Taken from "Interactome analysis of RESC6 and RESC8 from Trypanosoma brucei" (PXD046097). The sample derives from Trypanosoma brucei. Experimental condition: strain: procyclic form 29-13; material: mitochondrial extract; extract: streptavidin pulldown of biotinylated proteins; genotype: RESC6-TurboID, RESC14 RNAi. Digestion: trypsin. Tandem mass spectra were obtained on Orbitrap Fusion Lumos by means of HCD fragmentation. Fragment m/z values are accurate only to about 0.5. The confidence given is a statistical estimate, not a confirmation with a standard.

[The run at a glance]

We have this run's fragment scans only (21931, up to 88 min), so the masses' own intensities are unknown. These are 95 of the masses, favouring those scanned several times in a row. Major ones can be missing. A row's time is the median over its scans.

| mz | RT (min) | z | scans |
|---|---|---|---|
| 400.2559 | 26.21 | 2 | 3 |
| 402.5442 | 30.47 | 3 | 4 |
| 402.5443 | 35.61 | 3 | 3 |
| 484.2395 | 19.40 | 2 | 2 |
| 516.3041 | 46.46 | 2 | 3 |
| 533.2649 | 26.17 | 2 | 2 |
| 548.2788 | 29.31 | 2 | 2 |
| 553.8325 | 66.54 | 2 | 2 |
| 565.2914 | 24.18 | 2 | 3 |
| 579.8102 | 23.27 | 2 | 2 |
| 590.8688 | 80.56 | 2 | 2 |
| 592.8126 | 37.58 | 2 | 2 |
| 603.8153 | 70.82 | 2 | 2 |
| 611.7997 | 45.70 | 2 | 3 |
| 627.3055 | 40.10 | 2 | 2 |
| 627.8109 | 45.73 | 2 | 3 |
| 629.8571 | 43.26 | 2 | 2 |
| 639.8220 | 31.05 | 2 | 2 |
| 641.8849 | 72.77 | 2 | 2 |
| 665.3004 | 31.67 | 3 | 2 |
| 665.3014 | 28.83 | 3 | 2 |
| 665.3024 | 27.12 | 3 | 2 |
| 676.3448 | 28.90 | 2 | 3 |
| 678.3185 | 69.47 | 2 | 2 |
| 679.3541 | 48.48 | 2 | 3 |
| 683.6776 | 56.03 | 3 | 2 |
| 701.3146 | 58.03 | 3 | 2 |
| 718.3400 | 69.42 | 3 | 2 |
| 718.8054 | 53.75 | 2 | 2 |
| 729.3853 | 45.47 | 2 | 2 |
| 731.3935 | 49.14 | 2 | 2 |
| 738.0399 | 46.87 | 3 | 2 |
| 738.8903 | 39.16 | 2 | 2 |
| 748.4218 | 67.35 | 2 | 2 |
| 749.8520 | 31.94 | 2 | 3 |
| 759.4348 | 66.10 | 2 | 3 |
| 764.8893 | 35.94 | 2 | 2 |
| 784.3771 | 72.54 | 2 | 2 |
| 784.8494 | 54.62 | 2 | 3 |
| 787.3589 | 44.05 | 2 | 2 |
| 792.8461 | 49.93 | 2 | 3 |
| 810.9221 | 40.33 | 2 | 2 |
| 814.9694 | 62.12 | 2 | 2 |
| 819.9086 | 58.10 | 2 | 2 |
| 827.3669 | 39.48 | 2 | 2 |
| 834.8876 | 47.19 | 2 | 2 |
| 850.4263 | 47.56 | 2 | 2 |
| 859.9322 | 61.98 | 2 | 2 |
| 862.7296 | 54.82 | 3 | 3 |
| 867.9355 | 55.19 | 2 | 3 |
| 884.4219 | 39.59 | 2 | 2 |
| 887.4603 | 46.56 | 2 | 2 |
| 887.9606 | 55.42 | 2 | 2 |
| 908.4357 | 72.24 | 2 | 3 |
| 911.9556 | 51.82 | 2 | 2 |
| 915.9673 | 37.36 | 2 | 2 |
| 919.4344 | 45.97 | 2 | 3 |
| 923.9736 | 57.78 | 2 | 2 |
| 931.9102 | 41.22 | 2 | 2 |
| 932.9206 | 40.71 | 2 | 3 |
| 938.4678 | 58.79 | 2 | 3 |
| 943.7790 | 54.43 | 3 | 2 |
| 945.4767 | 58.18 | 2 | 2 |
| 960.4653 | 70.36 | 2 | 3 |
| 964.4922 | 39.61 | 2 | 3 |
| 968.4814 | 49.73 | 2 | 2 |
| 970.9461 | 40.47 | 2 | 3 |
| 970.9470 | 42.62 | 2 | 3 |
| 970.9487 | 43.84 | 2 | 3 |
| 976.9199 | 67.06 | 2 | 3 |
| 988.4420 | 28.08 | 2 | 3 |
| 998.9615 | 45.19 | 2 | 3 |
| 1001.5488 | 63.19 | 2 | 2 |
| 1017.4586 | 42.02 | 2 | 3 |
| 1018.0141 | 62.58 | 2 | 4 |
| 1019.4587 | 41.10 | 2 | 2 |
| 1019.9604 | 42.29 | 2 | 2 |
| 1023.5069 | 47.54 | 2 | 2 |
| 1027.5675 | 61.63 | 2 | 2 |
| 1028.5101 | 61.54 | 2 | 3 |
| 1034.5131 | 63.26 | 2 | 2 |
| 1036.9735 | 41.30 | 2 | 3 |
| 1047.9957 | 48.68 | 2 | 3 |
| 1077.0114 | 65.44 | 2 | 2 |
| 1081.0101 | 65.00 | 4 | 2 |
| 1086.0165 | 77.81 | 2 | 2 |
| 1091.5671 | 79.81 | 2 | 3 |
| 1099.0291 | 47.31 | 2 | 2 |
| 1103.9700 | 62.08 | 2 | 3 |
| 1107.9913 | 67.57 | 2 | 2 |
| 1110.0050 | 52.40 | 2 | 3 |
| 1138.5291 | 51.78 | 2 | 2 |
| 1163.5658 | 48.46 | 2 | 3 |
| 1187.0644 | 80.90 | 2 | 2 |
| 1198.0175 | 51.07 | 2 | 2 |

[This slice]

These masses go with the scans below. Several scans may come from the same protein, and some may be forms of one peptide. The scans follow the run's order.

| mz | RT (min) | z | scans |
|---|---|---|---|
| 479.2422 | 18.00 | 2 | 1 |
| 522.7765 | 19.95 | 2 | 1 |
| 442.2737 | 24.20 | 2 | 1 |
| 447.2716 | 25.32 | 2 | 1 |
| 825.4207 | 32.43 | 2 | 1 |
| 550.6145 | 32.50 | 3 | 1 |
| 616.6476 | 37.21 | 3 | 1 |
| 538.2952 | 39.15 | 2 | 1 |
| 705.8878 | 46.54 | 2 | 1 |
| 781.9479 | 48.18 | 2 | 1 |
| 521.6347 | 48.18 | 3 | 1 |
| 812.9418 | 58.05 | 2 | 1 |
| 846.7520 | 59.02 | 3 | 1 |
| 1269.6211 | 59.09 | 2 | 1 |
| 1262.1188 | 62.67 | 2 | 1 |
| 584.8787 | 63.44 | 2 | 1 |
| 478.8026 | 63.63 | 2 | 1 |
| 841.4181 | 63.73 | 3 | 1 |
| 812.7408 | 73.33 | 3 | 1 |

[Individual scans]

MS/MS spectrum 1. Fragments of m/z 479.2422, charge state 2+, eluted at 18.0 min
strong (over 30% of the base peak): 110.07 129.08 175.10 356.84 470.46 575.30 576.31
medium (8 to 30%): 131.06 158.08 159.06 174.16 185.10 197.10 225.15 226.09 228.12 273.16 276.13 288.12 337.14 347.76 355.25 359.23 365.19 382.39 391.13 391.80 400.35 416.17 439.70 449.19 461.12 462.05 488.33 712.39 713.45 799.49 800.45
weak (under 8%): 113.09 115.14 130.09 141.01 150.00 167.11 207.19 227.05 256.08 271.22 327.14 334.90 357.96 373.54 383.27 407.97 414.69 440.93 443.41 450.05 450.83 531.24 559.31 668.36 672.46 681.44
Peak assignments:
ion	m/z
H immonium	110.07
a2	131.06
b2-H2O	141.01
y1-NH3	158.08
b2	159.06
y1	175.10
b3-H2O	228.12
y2-NH3	271.22
y2	288.12
y6++	356.84
y3	359.23
b4-H2O	365.19
y7++	400.35
y8++	450.83
precursor-H2O++	470.46
y4	488.33
y5	575.30
y5 13C	576.31
y6	712.39
y6 13C	713.45
y7	799.49
y7 13C	800.45
Top candidate: GTSHSEAIR
ID confidence: 99%
From: Uncharacterized protein (Tb11.47.0020, Q387C3)

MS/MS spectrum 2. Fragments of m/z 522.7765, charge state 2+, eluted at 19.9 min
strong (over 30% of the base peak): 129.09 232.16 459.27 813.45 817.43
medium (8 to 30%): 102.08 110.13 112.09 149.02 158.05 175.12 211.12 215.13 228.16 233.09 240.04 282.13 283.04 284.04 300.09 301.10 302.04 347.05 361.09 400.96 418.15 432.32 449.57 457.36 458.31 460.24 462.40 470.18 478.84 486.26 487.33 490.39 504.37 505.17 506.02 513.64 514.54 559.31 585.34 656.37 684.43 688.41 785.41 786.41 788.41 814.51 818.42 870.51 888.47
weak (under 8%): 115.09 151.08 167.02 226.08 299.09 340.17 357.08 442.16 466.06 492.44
Peak assignments:
ion	m/z
y1	175.12
b2-NH3	211.12
y2-NH3	215.13
b2	228.16
y2	232.16
b3-NH3	340.17
b3	357.08
y3	361.09
y4-H2O	442.16
a4	458.31
y4	460.24
b4	486.26
y5	559.31
b5	585.34
b6	684.43
y6	688.41
b7	813.45
b7 13C	814.51
y7	817.43
y7 13C	818.42
b8	870.51
Top candidate: AREEVVEGR
ID confidence: 99%
From: Retrotransposon hot spot (RHS) protein, putative (3B10.180, Q584M8)

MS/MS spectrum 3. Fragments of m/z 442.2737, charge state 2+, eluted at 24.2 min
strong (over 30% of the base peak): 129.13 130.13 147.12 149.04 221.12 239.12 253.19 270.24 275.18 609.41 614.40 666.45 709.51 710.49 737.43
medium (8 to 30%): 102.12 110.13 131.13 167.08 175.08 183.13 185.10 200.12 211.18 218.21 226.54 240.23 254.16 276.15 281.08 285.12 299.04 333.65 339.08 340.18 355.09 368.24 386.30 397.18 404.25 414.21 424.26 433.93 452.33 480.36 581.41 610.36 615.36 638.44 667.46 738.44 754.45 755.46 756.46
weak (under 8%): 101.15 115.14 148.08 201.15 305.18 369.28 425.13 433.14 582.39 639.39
Peak assignments:
ion	m/z
y1-H2O	129.13
y1	147.12
y2	218.21
b2-NH3	253.19
b2	270.24
y3	275.18
b5++	305.18
y4	404.25
a4	452.33
b4	480.36
a5	581.41
b5	609.41
b5 13C	610.36
y6	614.40
y6 13C	615.36
a6	638.44
b6	666.45
b6 13C	667.46
b7	737.43
b7 13C	738.44
Top candidate: IRPLEGAK
ID confidence: 99%
From: 3-beta hydroxysteroid dehydrogenase/isomerase domain-containing protein (Tb10.05.0070, Q388N6)

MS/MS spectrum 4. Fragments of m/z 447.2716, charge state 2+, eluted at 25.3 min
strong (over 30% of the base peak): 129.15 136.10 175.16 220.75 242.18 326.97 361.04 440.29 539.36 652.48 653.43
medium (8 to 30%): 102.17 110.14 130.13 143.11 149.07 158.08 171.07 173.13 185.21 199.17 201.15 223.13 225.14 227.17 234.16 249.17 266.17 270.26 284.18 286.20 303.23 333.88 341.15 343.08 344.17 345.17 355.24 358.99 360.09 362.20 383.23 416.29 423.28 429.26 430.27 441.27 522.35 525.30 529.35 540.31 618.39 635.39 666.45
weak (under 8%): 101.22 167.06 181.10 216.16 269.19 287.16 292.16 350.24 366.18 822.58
Peak assignments:
ion	m/z
a2	101.22
H immonium	110.14
b2	129.15
y1	175.16
b3	242.18
y4++	270.26
y2-NH3	286.20
y2	303.23
y5++	326.97
b4	355.24
y3-NH3	423.28
y3	440.29
y3 13C	441.27
y4-NH3	522.35
y4	539.36
y4 13C	540.31
y5-NH3	635.39
y5	652.48
y5 13C	653.43
y7	822.58
Top candidate: AGILVHQR
ID confidence: 99%
From: Uncharacterized protein (Tb09.211.3700, Q38DD9)

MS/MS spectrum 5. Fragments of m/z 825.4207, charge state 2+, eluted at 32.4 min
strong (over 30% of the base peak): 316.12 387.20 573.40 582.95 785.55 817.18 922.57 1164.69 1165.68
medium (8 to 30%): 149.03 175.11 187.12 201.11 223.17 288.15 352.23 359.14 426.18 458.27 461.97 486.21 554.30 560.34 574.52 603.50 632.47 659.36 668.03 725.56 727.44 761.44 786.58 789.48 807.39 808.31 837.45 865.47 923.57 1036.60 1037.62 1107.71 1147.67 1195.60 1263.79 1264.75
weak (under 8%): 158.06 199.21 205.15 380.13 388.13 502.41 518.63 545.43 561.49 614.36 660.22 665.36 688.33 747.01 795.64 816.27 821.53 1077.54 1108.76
Peak assignments:
ion	m/z
y1-NH3	158.06
y1	175.11
b2	201.11
a3 or y2	288.15
b3	316.12
a4	359.14
b4	387.20
b4 13C	388.13
a5	458.27
y8++	461.97
b5	486.21
y4	502.41
y10-H2O++	545.43
y10++	554.30
y5	573.40
y5 13C	574.52
y11++	582.95
b7	614.36
y12++	632.47
y13++	668.03
y6	688.33
y14++	725.56
y7	785.55
y7 13C	786.58
a9	837.45
b9	865.47
y8	922.57
y8 13C	923.57
y9	1036.60
y9 13C	1037.62
b11	1077.54
y10	1107.71
y10 13C	1108.76
y11-NH3	1147.67
y11	1164.69
y11 13C	1165.68
y12	1263.79
y12 13C	1264.75
Top candidate: AEDAVGANHPDATIIR
ID confidence: 99%
From: 3-beta hydroxysteroid dehydrogenase/isomerase domain-containing protein (Tb10.05.0070, Q388N6)

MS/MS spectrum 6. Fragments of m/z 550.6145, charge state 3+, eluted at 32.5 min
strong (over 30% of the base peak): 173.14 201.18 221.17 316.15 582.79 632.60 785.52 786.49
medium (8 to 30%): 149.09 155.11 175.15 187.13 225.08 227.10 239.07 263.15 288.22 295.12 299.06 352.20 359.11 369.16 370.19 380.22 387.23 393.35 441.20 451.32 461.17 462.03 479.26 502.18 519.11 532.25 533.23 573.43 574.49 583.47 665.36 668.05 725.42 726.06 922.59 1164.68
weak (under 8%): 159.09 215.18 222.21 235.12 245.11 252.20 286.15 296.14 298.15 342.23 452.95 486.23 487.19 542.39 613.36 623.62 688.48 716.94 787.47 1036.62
Same neutral mass as scan 5, at another charge and at about the same time. Recurring here: scan 5's y8, y8++, y9, y11, y11++, y12++, y13++ and y14++.
Peak assignments:
ion	m/z
a2	173.14
y1	175.15
b2	201.18
y2	288.22
b3-H2O	298.15
b3	316.15
b4-H2O	369.16
b4	387.23
y7++	393.35
y8-H2O++	452.95
y8++	462.03
b5	486.23
y9++	519.11
y5	573.43
y11++	582.79
y12-H2O++	623.62
y12++	632.60
y13++	668.05
y6	688.48
y14++	725.42
y7	785.52
y7 13C	786.49
y8	922.59
y9	1036.62
y11	1164.68
Top candidate: AEDAVGANHPDATIIR
ID confidence: 99%
From: 3-beta hydroxysteroid dehydrogenase/isomerase domain-containing protein (Tb10.05.0070, Q388N6)

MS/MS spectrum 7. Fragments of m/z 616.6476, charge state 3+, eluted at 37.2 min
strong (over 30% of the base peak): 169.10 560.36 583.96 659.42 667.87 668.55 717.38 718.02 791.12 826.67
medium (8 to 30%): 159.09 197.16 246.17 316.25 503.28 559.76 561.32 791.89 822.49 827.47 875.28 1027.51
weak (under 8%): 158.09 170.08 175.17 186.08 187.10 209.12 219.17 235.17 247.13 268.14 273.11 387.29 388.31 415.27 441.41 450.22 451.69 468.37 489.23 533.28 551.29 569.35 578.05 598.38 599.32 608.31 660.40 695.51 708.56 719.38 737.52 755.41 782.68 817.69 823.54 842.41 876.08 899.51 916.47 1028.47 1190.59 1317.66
Peak assignments:
ion	m/z
y1-NH3	158.09
a2	169.10
y1	175.17
b2	197.16
b3	268.14
b4	415.27
y8++	451.69
y5	489.23
y10++	559.76
y16+++	583.96
y6-H2O	599.32
y12++	667.87
y13++	717.38
y14++	791.12
y15++	826.67
y16++	875.28
Top candidate: VPAFVTDSEREQTVGGR
ID confidence: 99%
From: Uncharacterized protein (Tb11.47.0020, Q387C3)

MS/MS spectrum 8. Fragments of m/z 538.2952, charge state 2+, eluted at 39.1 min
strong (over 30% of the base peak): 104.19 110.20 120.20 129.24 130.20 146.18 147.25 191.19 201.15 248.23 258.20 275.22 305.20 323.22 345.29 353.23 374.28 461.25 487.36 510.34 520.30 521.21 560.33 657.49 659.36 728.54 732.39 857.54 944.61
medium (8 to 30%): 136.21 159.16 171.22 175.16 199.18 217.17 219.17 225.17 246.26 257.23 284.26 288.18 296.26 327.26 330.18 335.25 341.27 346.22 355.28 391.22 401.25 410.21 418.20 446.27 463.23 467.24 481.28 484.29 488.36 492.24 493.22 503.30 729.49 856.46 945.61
Peak assignments:
ion	m/z
y1	147.25
a2	191.19
b2-H2O	201.15
b2	219.17
y2-H2O	257.23
y2	275.22
b3-H2O	330.18
y3	374.28
a4	391.22
b4-H2O	401.25
y4	487.36
y6	657.49
y7	728.54
y7 13C	729.49
y8	857.54
y9	944.61
y9 13C	945.61
Top candidate: MSEAGLLVQK
ID confidence: 99%
From: Uncharacterized protein (Tb11.47.0020, Q387C3)

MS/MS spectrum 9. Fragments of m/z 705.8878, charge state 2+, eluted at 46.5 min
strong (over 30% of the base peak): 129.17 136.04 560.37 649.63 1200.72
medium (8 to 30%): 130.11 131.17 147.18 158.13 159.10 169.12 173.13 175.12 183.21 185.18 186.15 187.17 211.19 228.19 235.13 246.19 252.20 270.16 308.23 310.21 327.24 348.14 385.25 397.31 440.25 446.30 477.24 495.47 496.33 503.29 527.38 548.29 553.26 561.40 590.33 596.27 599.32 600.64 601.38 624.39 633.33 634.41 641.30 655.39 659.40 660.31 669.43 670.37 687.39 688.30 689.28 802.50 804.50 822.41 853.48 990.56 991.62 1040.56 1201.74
Peak assignments:
ion	m/z
y1-H2O	129.17
Y immonium	136.04
y1	147.18
a2	183.21
b2	211.19
b3	308.23
y2	310.21
y3	397.31
y4	496.33
y11++	649.63
a6	659.40
b6-H2O	669.43
b6	687.39
y7	853.48
y8	990.56
y8 13C	991.62
y10	1200.72
y10 13C	1201.74
Top candidate: LPPLHELDVSYK
ID confidence: 99%
From: 3-beta hydroxysteroid dehydrogenase/isomerase domain-containing protein (Tb10.05.0070, Q388N6)

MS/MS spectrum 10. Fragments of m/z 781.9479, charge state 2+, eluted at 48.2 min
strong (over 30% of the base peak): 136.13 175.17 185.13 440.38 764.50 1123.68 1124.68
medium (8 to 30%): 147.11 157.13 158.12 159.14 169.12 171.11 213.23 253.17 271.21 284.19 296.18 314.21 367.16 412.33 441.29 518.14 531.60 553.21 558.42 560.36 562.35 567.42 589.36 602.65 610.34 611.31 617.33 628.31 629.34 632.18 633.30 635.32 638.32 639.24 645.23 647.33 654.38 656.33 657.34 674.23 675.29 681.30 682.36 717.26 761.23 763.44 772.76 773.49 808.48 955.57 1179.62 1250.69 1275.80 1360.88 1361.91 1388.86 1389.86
Peak assignments:
ion	m/z
Y immonium	136.13
y1-H2O	157.13
y1-NH3	158.12
b2	171.11
y1	175.17
y2-NH3	271.21
b3	284.19
a4 or y4-H2O	412.33
b4	440.38
b4 13C	441.29
y11++	562.35
b11++	567.42
y8	808.48
y9	955.57
y11	1123.68
y11 13C	1124.68
b13	1275.80
a14	1360.88
b14	1388.86
b14 13C	1389.86
Top candidate: VALRPAFGYSAAALR
ID confidence: 99%
From: Uncharacterized protein (Tb11.47.0020, Q387C3)

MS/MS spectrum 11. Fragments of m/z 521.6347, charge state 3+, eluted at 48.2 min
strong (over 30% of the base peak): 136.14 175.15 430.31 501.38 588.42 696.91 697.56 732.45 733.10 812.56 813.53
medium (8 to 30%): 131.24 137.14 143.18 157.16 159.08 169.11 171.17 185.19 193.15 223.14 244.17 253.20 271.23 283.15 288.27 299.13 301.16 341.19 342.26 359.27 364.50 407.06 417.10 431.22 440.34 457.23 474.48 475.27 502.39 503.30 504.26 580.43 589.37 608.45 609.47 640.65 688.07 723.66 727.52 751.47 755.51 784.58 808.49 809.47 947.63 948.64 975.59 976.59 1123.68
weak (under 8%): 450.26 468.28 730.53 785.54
Same neutral mass as scan 10, at another charge and at about the same time. The peaks in common include that scan's b2, b4, y1, y8 and y11.
Peak assignments:
ion	m/z
Y immonium	136.14
a2	143.18
y1-H2O	157.16
b2	171.17
y1	175.15
y2-NH3	271.23
y2	288.27
y3	359.27
b8++	407.06
y4	430.31
y4 13C	431.22
b4	440.34
y5	501.38
y5 13C	502.39
a6	580.43
y6	588.42
y6 13C	589.37
b6	608.45
b6 13C	609.47
y12++	640.65
y13-H2O++	688.07
y13++	696.91
y14++	732.45
y7	751.47
b7	755.51
y8	808.49
y8 13C	809.47
b8	812.56
b8 13C	813.53
b9	975.59
b9 13C	976.59
y11	1123.68
Top candidate: VALRPAFGYSAAALR
ID confidence: 99%
From: Uncharacterized protein (Tb11.47.0020, Q387C3)

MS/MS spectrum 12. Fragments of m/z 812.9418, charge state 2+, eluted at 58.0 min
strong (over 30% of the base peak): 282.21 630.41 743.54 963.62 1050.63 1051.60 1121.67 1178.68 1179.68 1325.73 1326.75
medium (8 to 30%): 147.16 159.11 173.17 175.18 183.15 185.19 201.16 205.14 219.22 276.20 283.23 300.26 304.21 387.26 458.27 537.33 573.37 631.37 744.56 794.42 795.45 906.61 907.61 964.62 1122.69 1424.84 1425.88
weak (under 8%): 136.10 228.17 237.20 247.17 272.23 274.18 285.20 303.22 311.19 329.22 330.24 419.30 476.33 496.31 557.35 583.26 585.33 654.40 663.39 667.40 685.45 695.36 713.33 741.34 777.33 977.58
Peak assignments:
ion	m/z
Y immonium	136.10
a2	173.17
y1	175.18
b2-H2O	183.15
b2	201.16
a3	272.23
y2	274.18
b3-H2O	282.21
b3	300.26
y3	387.26
a4	419.30
a5	476.33
b6-H2O	557.35
y5	573.37
y6	630.41
y6 13C	631.37
y13-H2O++	654.40
y13++	663.39
y7	743.54
y7 13C	744.56
y8	906.61
y8 13C	907.61
y9	963.62
y9 13C	964.62
b10-H2O	977.58
y10	1050.63
y10 13C	1051.60
y11	1121.67
y11 13C	1122.69
y12	1178.68
y12 13C	1179.68
y13	1325.73
y13 13C	1326.75
y14	1424.84
y14 13C	1425.88
Top candidate: VTVFGASGYLGGEIVR
ID confidence: 99%
From: 3-beta hydroxysteroid dehydrogenase/isomerase domain-containing protein (Tb10.05.0070, Q388N6)

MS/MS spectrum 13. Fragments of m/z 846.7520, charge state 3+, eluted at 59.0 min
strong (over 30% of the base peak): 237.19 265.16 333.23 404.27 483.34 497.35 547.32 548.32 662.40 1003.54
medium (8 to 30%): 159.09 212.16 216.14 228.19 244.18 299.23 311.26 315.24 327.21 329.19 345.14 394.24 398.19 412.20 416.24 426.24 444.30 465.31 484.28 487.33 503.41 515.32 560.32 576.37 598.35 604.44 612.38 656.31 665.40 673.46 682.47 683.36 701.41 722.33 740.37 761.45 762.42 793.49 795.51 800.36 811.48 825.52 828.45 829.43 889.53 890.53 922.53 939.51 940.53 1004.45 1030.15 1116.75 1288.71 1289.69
Peak assignments:
ion	m/z
a2	237.19
b2	265.16
b4	465.31
y4	547.32
y4 13C	548.32
b5	612.38
y5	662.40
b6-H2O	665.40
b6	683.36
b7-H2O	722.33
b7	740.37
y6	761.45
y6 13C	762.42
b8-H2O	793.49
b8	811.48
b16++	825.52
y8	889.53
y8 13C	890.53
b9-H2O	922.53
y9	1003.54
y9 13C	1004.45
y10	1116.75
y12	1288.71
y12 13C	1289.69
Top candidate: TYLSFAGAEPNVTALNGAVDPM[Oxidation]QR
ID confidence: 99%
From: Uncharacterized protein (Tb11.47.0020, Q387C3)

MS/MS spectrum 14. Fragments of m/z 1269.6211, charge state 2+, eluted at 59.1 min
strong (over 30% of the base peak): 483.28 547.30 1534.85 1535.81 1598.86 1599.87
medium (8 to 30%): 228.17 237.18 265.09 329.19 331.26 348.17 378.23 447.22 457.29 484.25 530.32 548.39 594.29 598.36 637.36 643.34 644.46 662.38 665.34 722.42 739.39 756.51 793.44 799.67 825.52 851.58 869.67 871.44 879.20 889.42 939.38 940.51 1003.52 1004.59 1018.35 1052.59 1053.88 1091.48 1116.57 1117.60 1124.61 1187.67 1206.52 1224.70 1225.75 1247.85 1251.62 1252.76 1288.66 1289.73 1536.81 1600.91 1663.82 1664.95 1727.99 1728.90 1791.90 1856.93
The same neutral mass as scan 13, at another charge and at about the same time. Shared peaks include scan 13's b2, y4, y5, y8, y9, y10 and y12.
Peak assignments:
ion	m/z
a2	237.18
b2	265.09
b3	378.23
b4-H2O	447.22
y4-NH3	530.32
y4	547.30
y4 13C	548.39
b5-H2O	594.29
y5	662.38
b6-H2O	665.34
b7-H2O	722.42
b8-H2O	793.44
y8-H2O	871.44
y8	889.42
b9	940.51
y9	1003.52
y9 13C	1004.59
y10	1116.57
y11	1187.67
y12	1288.66
y12 13C	1289.73
y15	1598.86
y15 13C	1599.87
y16	1727.99
y16 13C	1728.90
Top candidate: TYLSFAGAEPNVTALNGAVDPM[Oxidation]QR
ID confidence: 90%
From: Uncharacterized protein (Tb11.47.0020, Q387C3)

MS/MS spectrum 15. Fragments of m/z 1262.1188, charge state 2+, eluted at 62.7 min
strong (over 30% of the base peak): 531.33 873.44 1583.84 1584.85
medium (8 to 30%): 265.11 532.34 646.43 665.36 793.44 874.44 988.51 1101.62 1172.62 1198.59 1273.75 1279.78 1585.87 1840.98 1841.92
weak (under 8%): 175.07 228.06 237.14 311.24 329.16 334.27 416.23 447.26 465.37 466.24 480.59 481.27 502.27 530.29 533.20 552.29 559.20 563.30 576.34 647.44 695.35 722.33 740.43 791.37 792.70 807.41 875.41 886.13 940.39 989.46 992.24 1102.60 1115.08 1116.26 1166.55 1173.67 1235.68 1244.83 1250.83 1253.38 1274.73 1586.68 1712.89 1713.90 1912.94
Compared with scan 14, this peptide measures about 15.00 Da lighter. The peaks in common include scan 14's b2 and b9. Shifted by that mass: that scan's y9 to 988.51, y10 to 1101.62, y11 to 1172.62, y12 to 1273.75, y15 to 1583.84.
Peak assignments:
ion	m/z
y1	175.07
a2	237.14
b2	265.11
y3-H2O	416.23
b4-H2O	447.26
b4	465.37
y4	531.33
y4 13C	532.34
y5	646.43
y5 13C	647.44
b6-H2O	665.36
b7-H2O	722.33
b7	740.43
y15++	792.70
b8-H2O	793.44
y8	873.44
y8 13C	874.44
b9	940.39
y9	988.51
y9 13C	989.46
y10	1101.62
y10 13C	1102.60
y11	1172.62
y11 13C	1173.67
b12	1250.83
precursor-H2O++	1253.38
y12	1273.75
y12 13C	1274.73
y15	1583.84
y15 13C	1584.85
y16	1712.89
y16 13C	1713.90
y18	1840.98
y18 13C	1841.92
Top candidate: TYLSFAGAEPNVTALN[Deamidated]GAVDPMQR
ID confidence: 90%
From: Uncharacterized protein (Tb11.47.0020, Q387C3)

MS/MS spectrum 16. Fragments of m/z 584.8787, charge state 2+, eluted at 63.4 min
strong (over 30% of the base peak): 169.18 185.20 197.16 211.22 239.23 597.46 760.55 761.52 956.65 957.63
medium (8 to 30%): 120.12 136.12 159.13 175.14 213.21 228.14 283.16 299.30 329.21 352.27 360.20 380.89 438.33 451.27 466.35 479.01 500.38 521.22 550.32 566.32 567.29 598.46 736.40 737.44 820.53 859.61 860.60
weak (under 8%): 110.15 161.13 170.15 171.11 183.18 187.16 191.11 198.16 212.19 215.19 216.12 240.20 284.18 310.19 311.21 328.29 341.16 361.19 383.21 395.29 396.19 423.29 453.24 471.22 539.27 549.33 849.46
Peak assignments:
ion	m/z
Y immonium	136.12
y1	175.14
a2	185.20
b2	213.21
y5++	299.30
b3	310.19
y6++	380.89
y8++	479.01
y4	500.38
y5	597.46
y5 13C	598.46
y6	760.55
y6 13C	761.52
y7	859.61
y7 13C	860.60
y8	956.65
y8 13C	957.63
Top candidate: VLPVYPLLVR
ID confidence: 99%
From: Uncharacterized protein (Tb11.47.0020, Q387C3)

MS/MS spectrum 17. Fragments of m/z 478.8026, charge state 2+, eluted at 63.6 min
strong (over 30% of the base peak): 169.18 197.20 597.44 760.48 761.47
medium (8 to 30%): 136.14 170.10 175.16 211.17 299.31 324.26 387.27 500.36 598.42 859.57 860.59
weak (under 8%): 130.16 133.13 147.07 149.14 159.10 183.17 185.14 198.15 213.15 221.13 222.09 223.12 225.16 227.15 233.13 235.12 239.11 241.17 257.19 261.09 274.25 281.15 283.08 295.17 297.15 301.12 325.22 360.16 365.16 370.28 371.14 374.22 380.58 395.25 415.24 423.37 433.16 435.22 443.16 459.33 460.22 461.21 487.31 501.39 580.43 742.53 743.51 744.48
Relative to scan 16, this peptide measures about 212.15 Da lighter. The peaks in common include scan 16's y1, y4, y5, y5++, y6 and y7.
Peak assignments:
ion	m/z
Y immonium	136.14
a2	169.18
y1	175.16
b2	197.20
y2-NH3	257.19
y2	274.25
y5++	299.31
b3	360.16
y3-NH3	370.28
y3	387.27
y4	500.36
y4 13C	501.39
y5-NH3	580.43
y5	597.44
y5 13C	598.42
y6-NH3	743.51
y6-NH3 13C	744.48
y6	760.48
y6 13C	761.47
y7	859.57
y7 13C	860.59
Top candidate: PVYPLLVR
ID confidence: 99%
From: Uncharacterized protein (Tb11.47.0020, Q387C3)

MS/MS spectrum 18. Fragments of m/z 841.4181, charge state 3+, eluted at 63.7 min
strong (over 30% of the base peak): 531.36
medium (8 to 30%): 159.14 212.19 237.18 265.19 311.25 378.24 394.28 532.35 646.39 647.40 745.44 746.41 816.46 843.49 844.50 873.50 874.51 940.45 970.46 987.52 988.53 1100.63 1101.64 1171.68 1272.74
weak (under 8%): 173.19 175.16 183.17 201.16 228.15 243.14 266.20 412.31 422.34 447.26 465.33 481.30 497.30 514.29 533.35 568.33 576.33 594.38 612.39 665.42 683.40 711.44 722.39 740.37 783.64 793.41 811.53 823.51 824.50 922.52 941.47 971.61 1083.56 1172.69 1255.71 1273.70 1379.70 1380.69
Against scan 15, the neutral mass is about 0.99 Da lighter. Shared peaks include that scan's b2, b4, b7, b9, y1, y4, y5 and y8.
Peak assignments:
ion	m/z
y1	175.16
a2	237.18
b2	265.19
b3	378.24
b4-H2O	447.26
b4	465.33
y4-NH3	514.29
y4	531.36
y4 13C	532.35
b5-H2O	594.38
b5	612.39
y5	646.39
y5 13C	647.40
b6-H2O	665.42
b6	683.40
b7-H2O	722.39
b7	740.37
y6	745.44
y6 13C	746.41
b8-H2O	793.41
b8	811.53
y7	816.46
y8	873.50
y8 13C	874.51
b9-H2O	922.52
b9	940.45
b9 13C	941.47
y9-NH3	970.46
y9-NH3 13C	971.61
y9	987.52
y9 13C	988.53
y10-NH3	1083.56
y10	1100.63
y10 13C	1101.64
y11	1171.68
y11 13C	1172.69
y12-NH3	1255.71
y12	1272.74
y12 13C	1273.70
Top candidate: TYLSFAGAEPNVTALNGAVDPMQR
ID confidence: 99%
From: Uncharacterized protein (Tb11.47.0020, Q387C3)

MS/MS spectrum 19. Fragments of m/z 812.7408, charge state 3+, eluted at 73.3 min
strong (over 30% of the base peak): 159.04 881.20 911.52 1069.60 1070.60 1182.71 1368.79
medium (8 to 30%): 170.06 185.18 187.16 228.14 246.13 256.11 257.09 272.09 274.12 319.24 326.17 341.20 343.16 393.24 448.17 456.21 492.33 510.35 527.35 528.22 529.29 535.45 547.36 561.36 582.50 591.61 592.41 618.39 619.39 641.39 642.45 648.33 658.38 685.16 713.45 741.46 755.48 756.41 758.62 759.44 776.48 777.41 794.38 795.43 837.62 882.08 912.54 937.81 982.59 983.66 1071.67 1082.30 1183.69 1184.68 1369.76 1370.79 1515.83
Peak assignments:
ion	m/z
W immonium	159.04
a2	246.13
b2-H2O	256.11
b2	274.12
y3	319.24
b3-H2O	343.16
y4	448.17
y11++	535.45
y5	547.36
y6	618.39
b6-H2O	658.38
y13++	685.16
y7	755.48
y7 13C	756.41
y14++	758.62
y15++ or y8-H2O	794.38
y8-NH3	795.43
y16++	837.62
y17++	881.20
y9	911.52
y9 13C	912.54
y18++	937.81
y10	982.59
y10 13C	983.66
y11	1069.60
y11 13C	1070.60
y21++	1082.30
y12	1182.71
y12 13C	1183.69
y13	1368.79
y13 13C	1369.76
y14	1515.83
Top candidate: WSSTTLSSAFWLSAVGHAVESGR
ID confidence: 99%
From: Uncharacterized protein (Tb11.47.0020, Q387C3)

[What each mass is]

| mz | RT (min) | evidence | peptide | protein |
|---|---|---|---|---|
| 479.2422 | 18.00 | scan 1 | GTSHSEAIR | Uncharacterized protein (Q387C3) |
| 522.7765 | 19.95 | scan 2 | AREEVVEGR | 3B10.180 |
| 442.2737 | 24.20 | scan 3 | IRPLEGAK | 3-beta hydroxysteroid dehydrogenase/isomerase domain-containing protein (Q388N6) |
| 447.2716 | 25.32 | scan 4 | AGILVHQR | Uncharacterized protein (Q38DD9) |
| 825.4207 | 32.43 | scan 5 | AEDAVGANHPDATIIR | 3-beta hydroxysteroid dehydrogenase/isomerase domain-containing protein (Q388N6) |
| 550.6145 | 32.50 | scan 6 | AEDAVGANHPDATIIR | 3-beta hydroxysteroid dehydrogenase/isomerase domain-containing protein (Q388N6) |
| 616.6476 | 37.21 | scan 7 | VPAFVTDSEREQTVGGR | Uncharacterized protein (Q387C3) |
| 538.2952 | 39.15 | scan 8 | MSEAGLLVQK | Uncharacterized protein (Q387C3) |
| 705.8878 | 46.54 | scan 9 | LPPLHELDVSYK | 3-beta hydroxysteroid dehydrogenase/isomerase domain-containing protein (Q388N6) |
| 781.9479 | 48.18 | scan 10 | VALRPAFGYSAAALR | Uncharacterized protein (Q387C3) |
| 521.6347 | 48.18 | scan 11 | VALRPAFGYSAAALR | Uncharacterized protein (Q387C3) |
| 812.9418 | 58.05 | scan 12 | VTVFGASGYLGGEIVR | 3-beta hydroxysteroid dehydrogenase/isomerase domain-containing protein (Q388N6) |
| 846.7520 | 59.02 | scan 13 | TYLSFAGAEPNVTALNGAVDPM[Oxidation]QR | Uncharacterized protein (Q387C3) |
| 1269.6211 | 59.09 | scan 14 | TYLSFAGAEPNVTALNGAVDPM[Oxidation]QR | Uncharacterized protein (Q387C3) |
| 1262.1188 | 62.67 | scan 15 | TYLSFAGAEPNVTALN[Deamidated]GAVDPMQR | Uncharacterized protein (Q387C3) |
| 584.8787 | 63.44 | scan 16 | VLPVYPLLVR | Uncharacterized protein (Q387C3) |
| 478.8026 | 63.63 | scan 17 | PVYPLLVR | Uncharacterized protein (Q387C3) |
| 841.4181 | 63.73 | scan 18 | TYLSFAGAEPNVTALNGAVDPMQR | Uncharacterized protein (Q387C3) |
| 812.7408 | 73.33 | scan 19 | WSSTTLSSAFWLSAVGHAVESGR | Uncharacterized protein (Q387C3) |

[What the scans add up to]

- Scans 1, 7, 8, 10, 11, 13, 14, 15, 16, 17, 18 and 19: 8 peptides of Uncharacterized protein (Tb11.47.0020, Q387C3). These scans cover residues 22-30, 165-181, 234-272, 293-325 and 386-395 of its 398 residues.
- Scans 3, 5, 6, 9 and 12: 4 peptides of 3-beta hydroxysteroid dehydrogenase/isomerase domain-containing protein (Tb10.05.0070, Q388N6). These scans cover residues 96-111, 233-248, 401-412 and 464-471 of its 485 residues.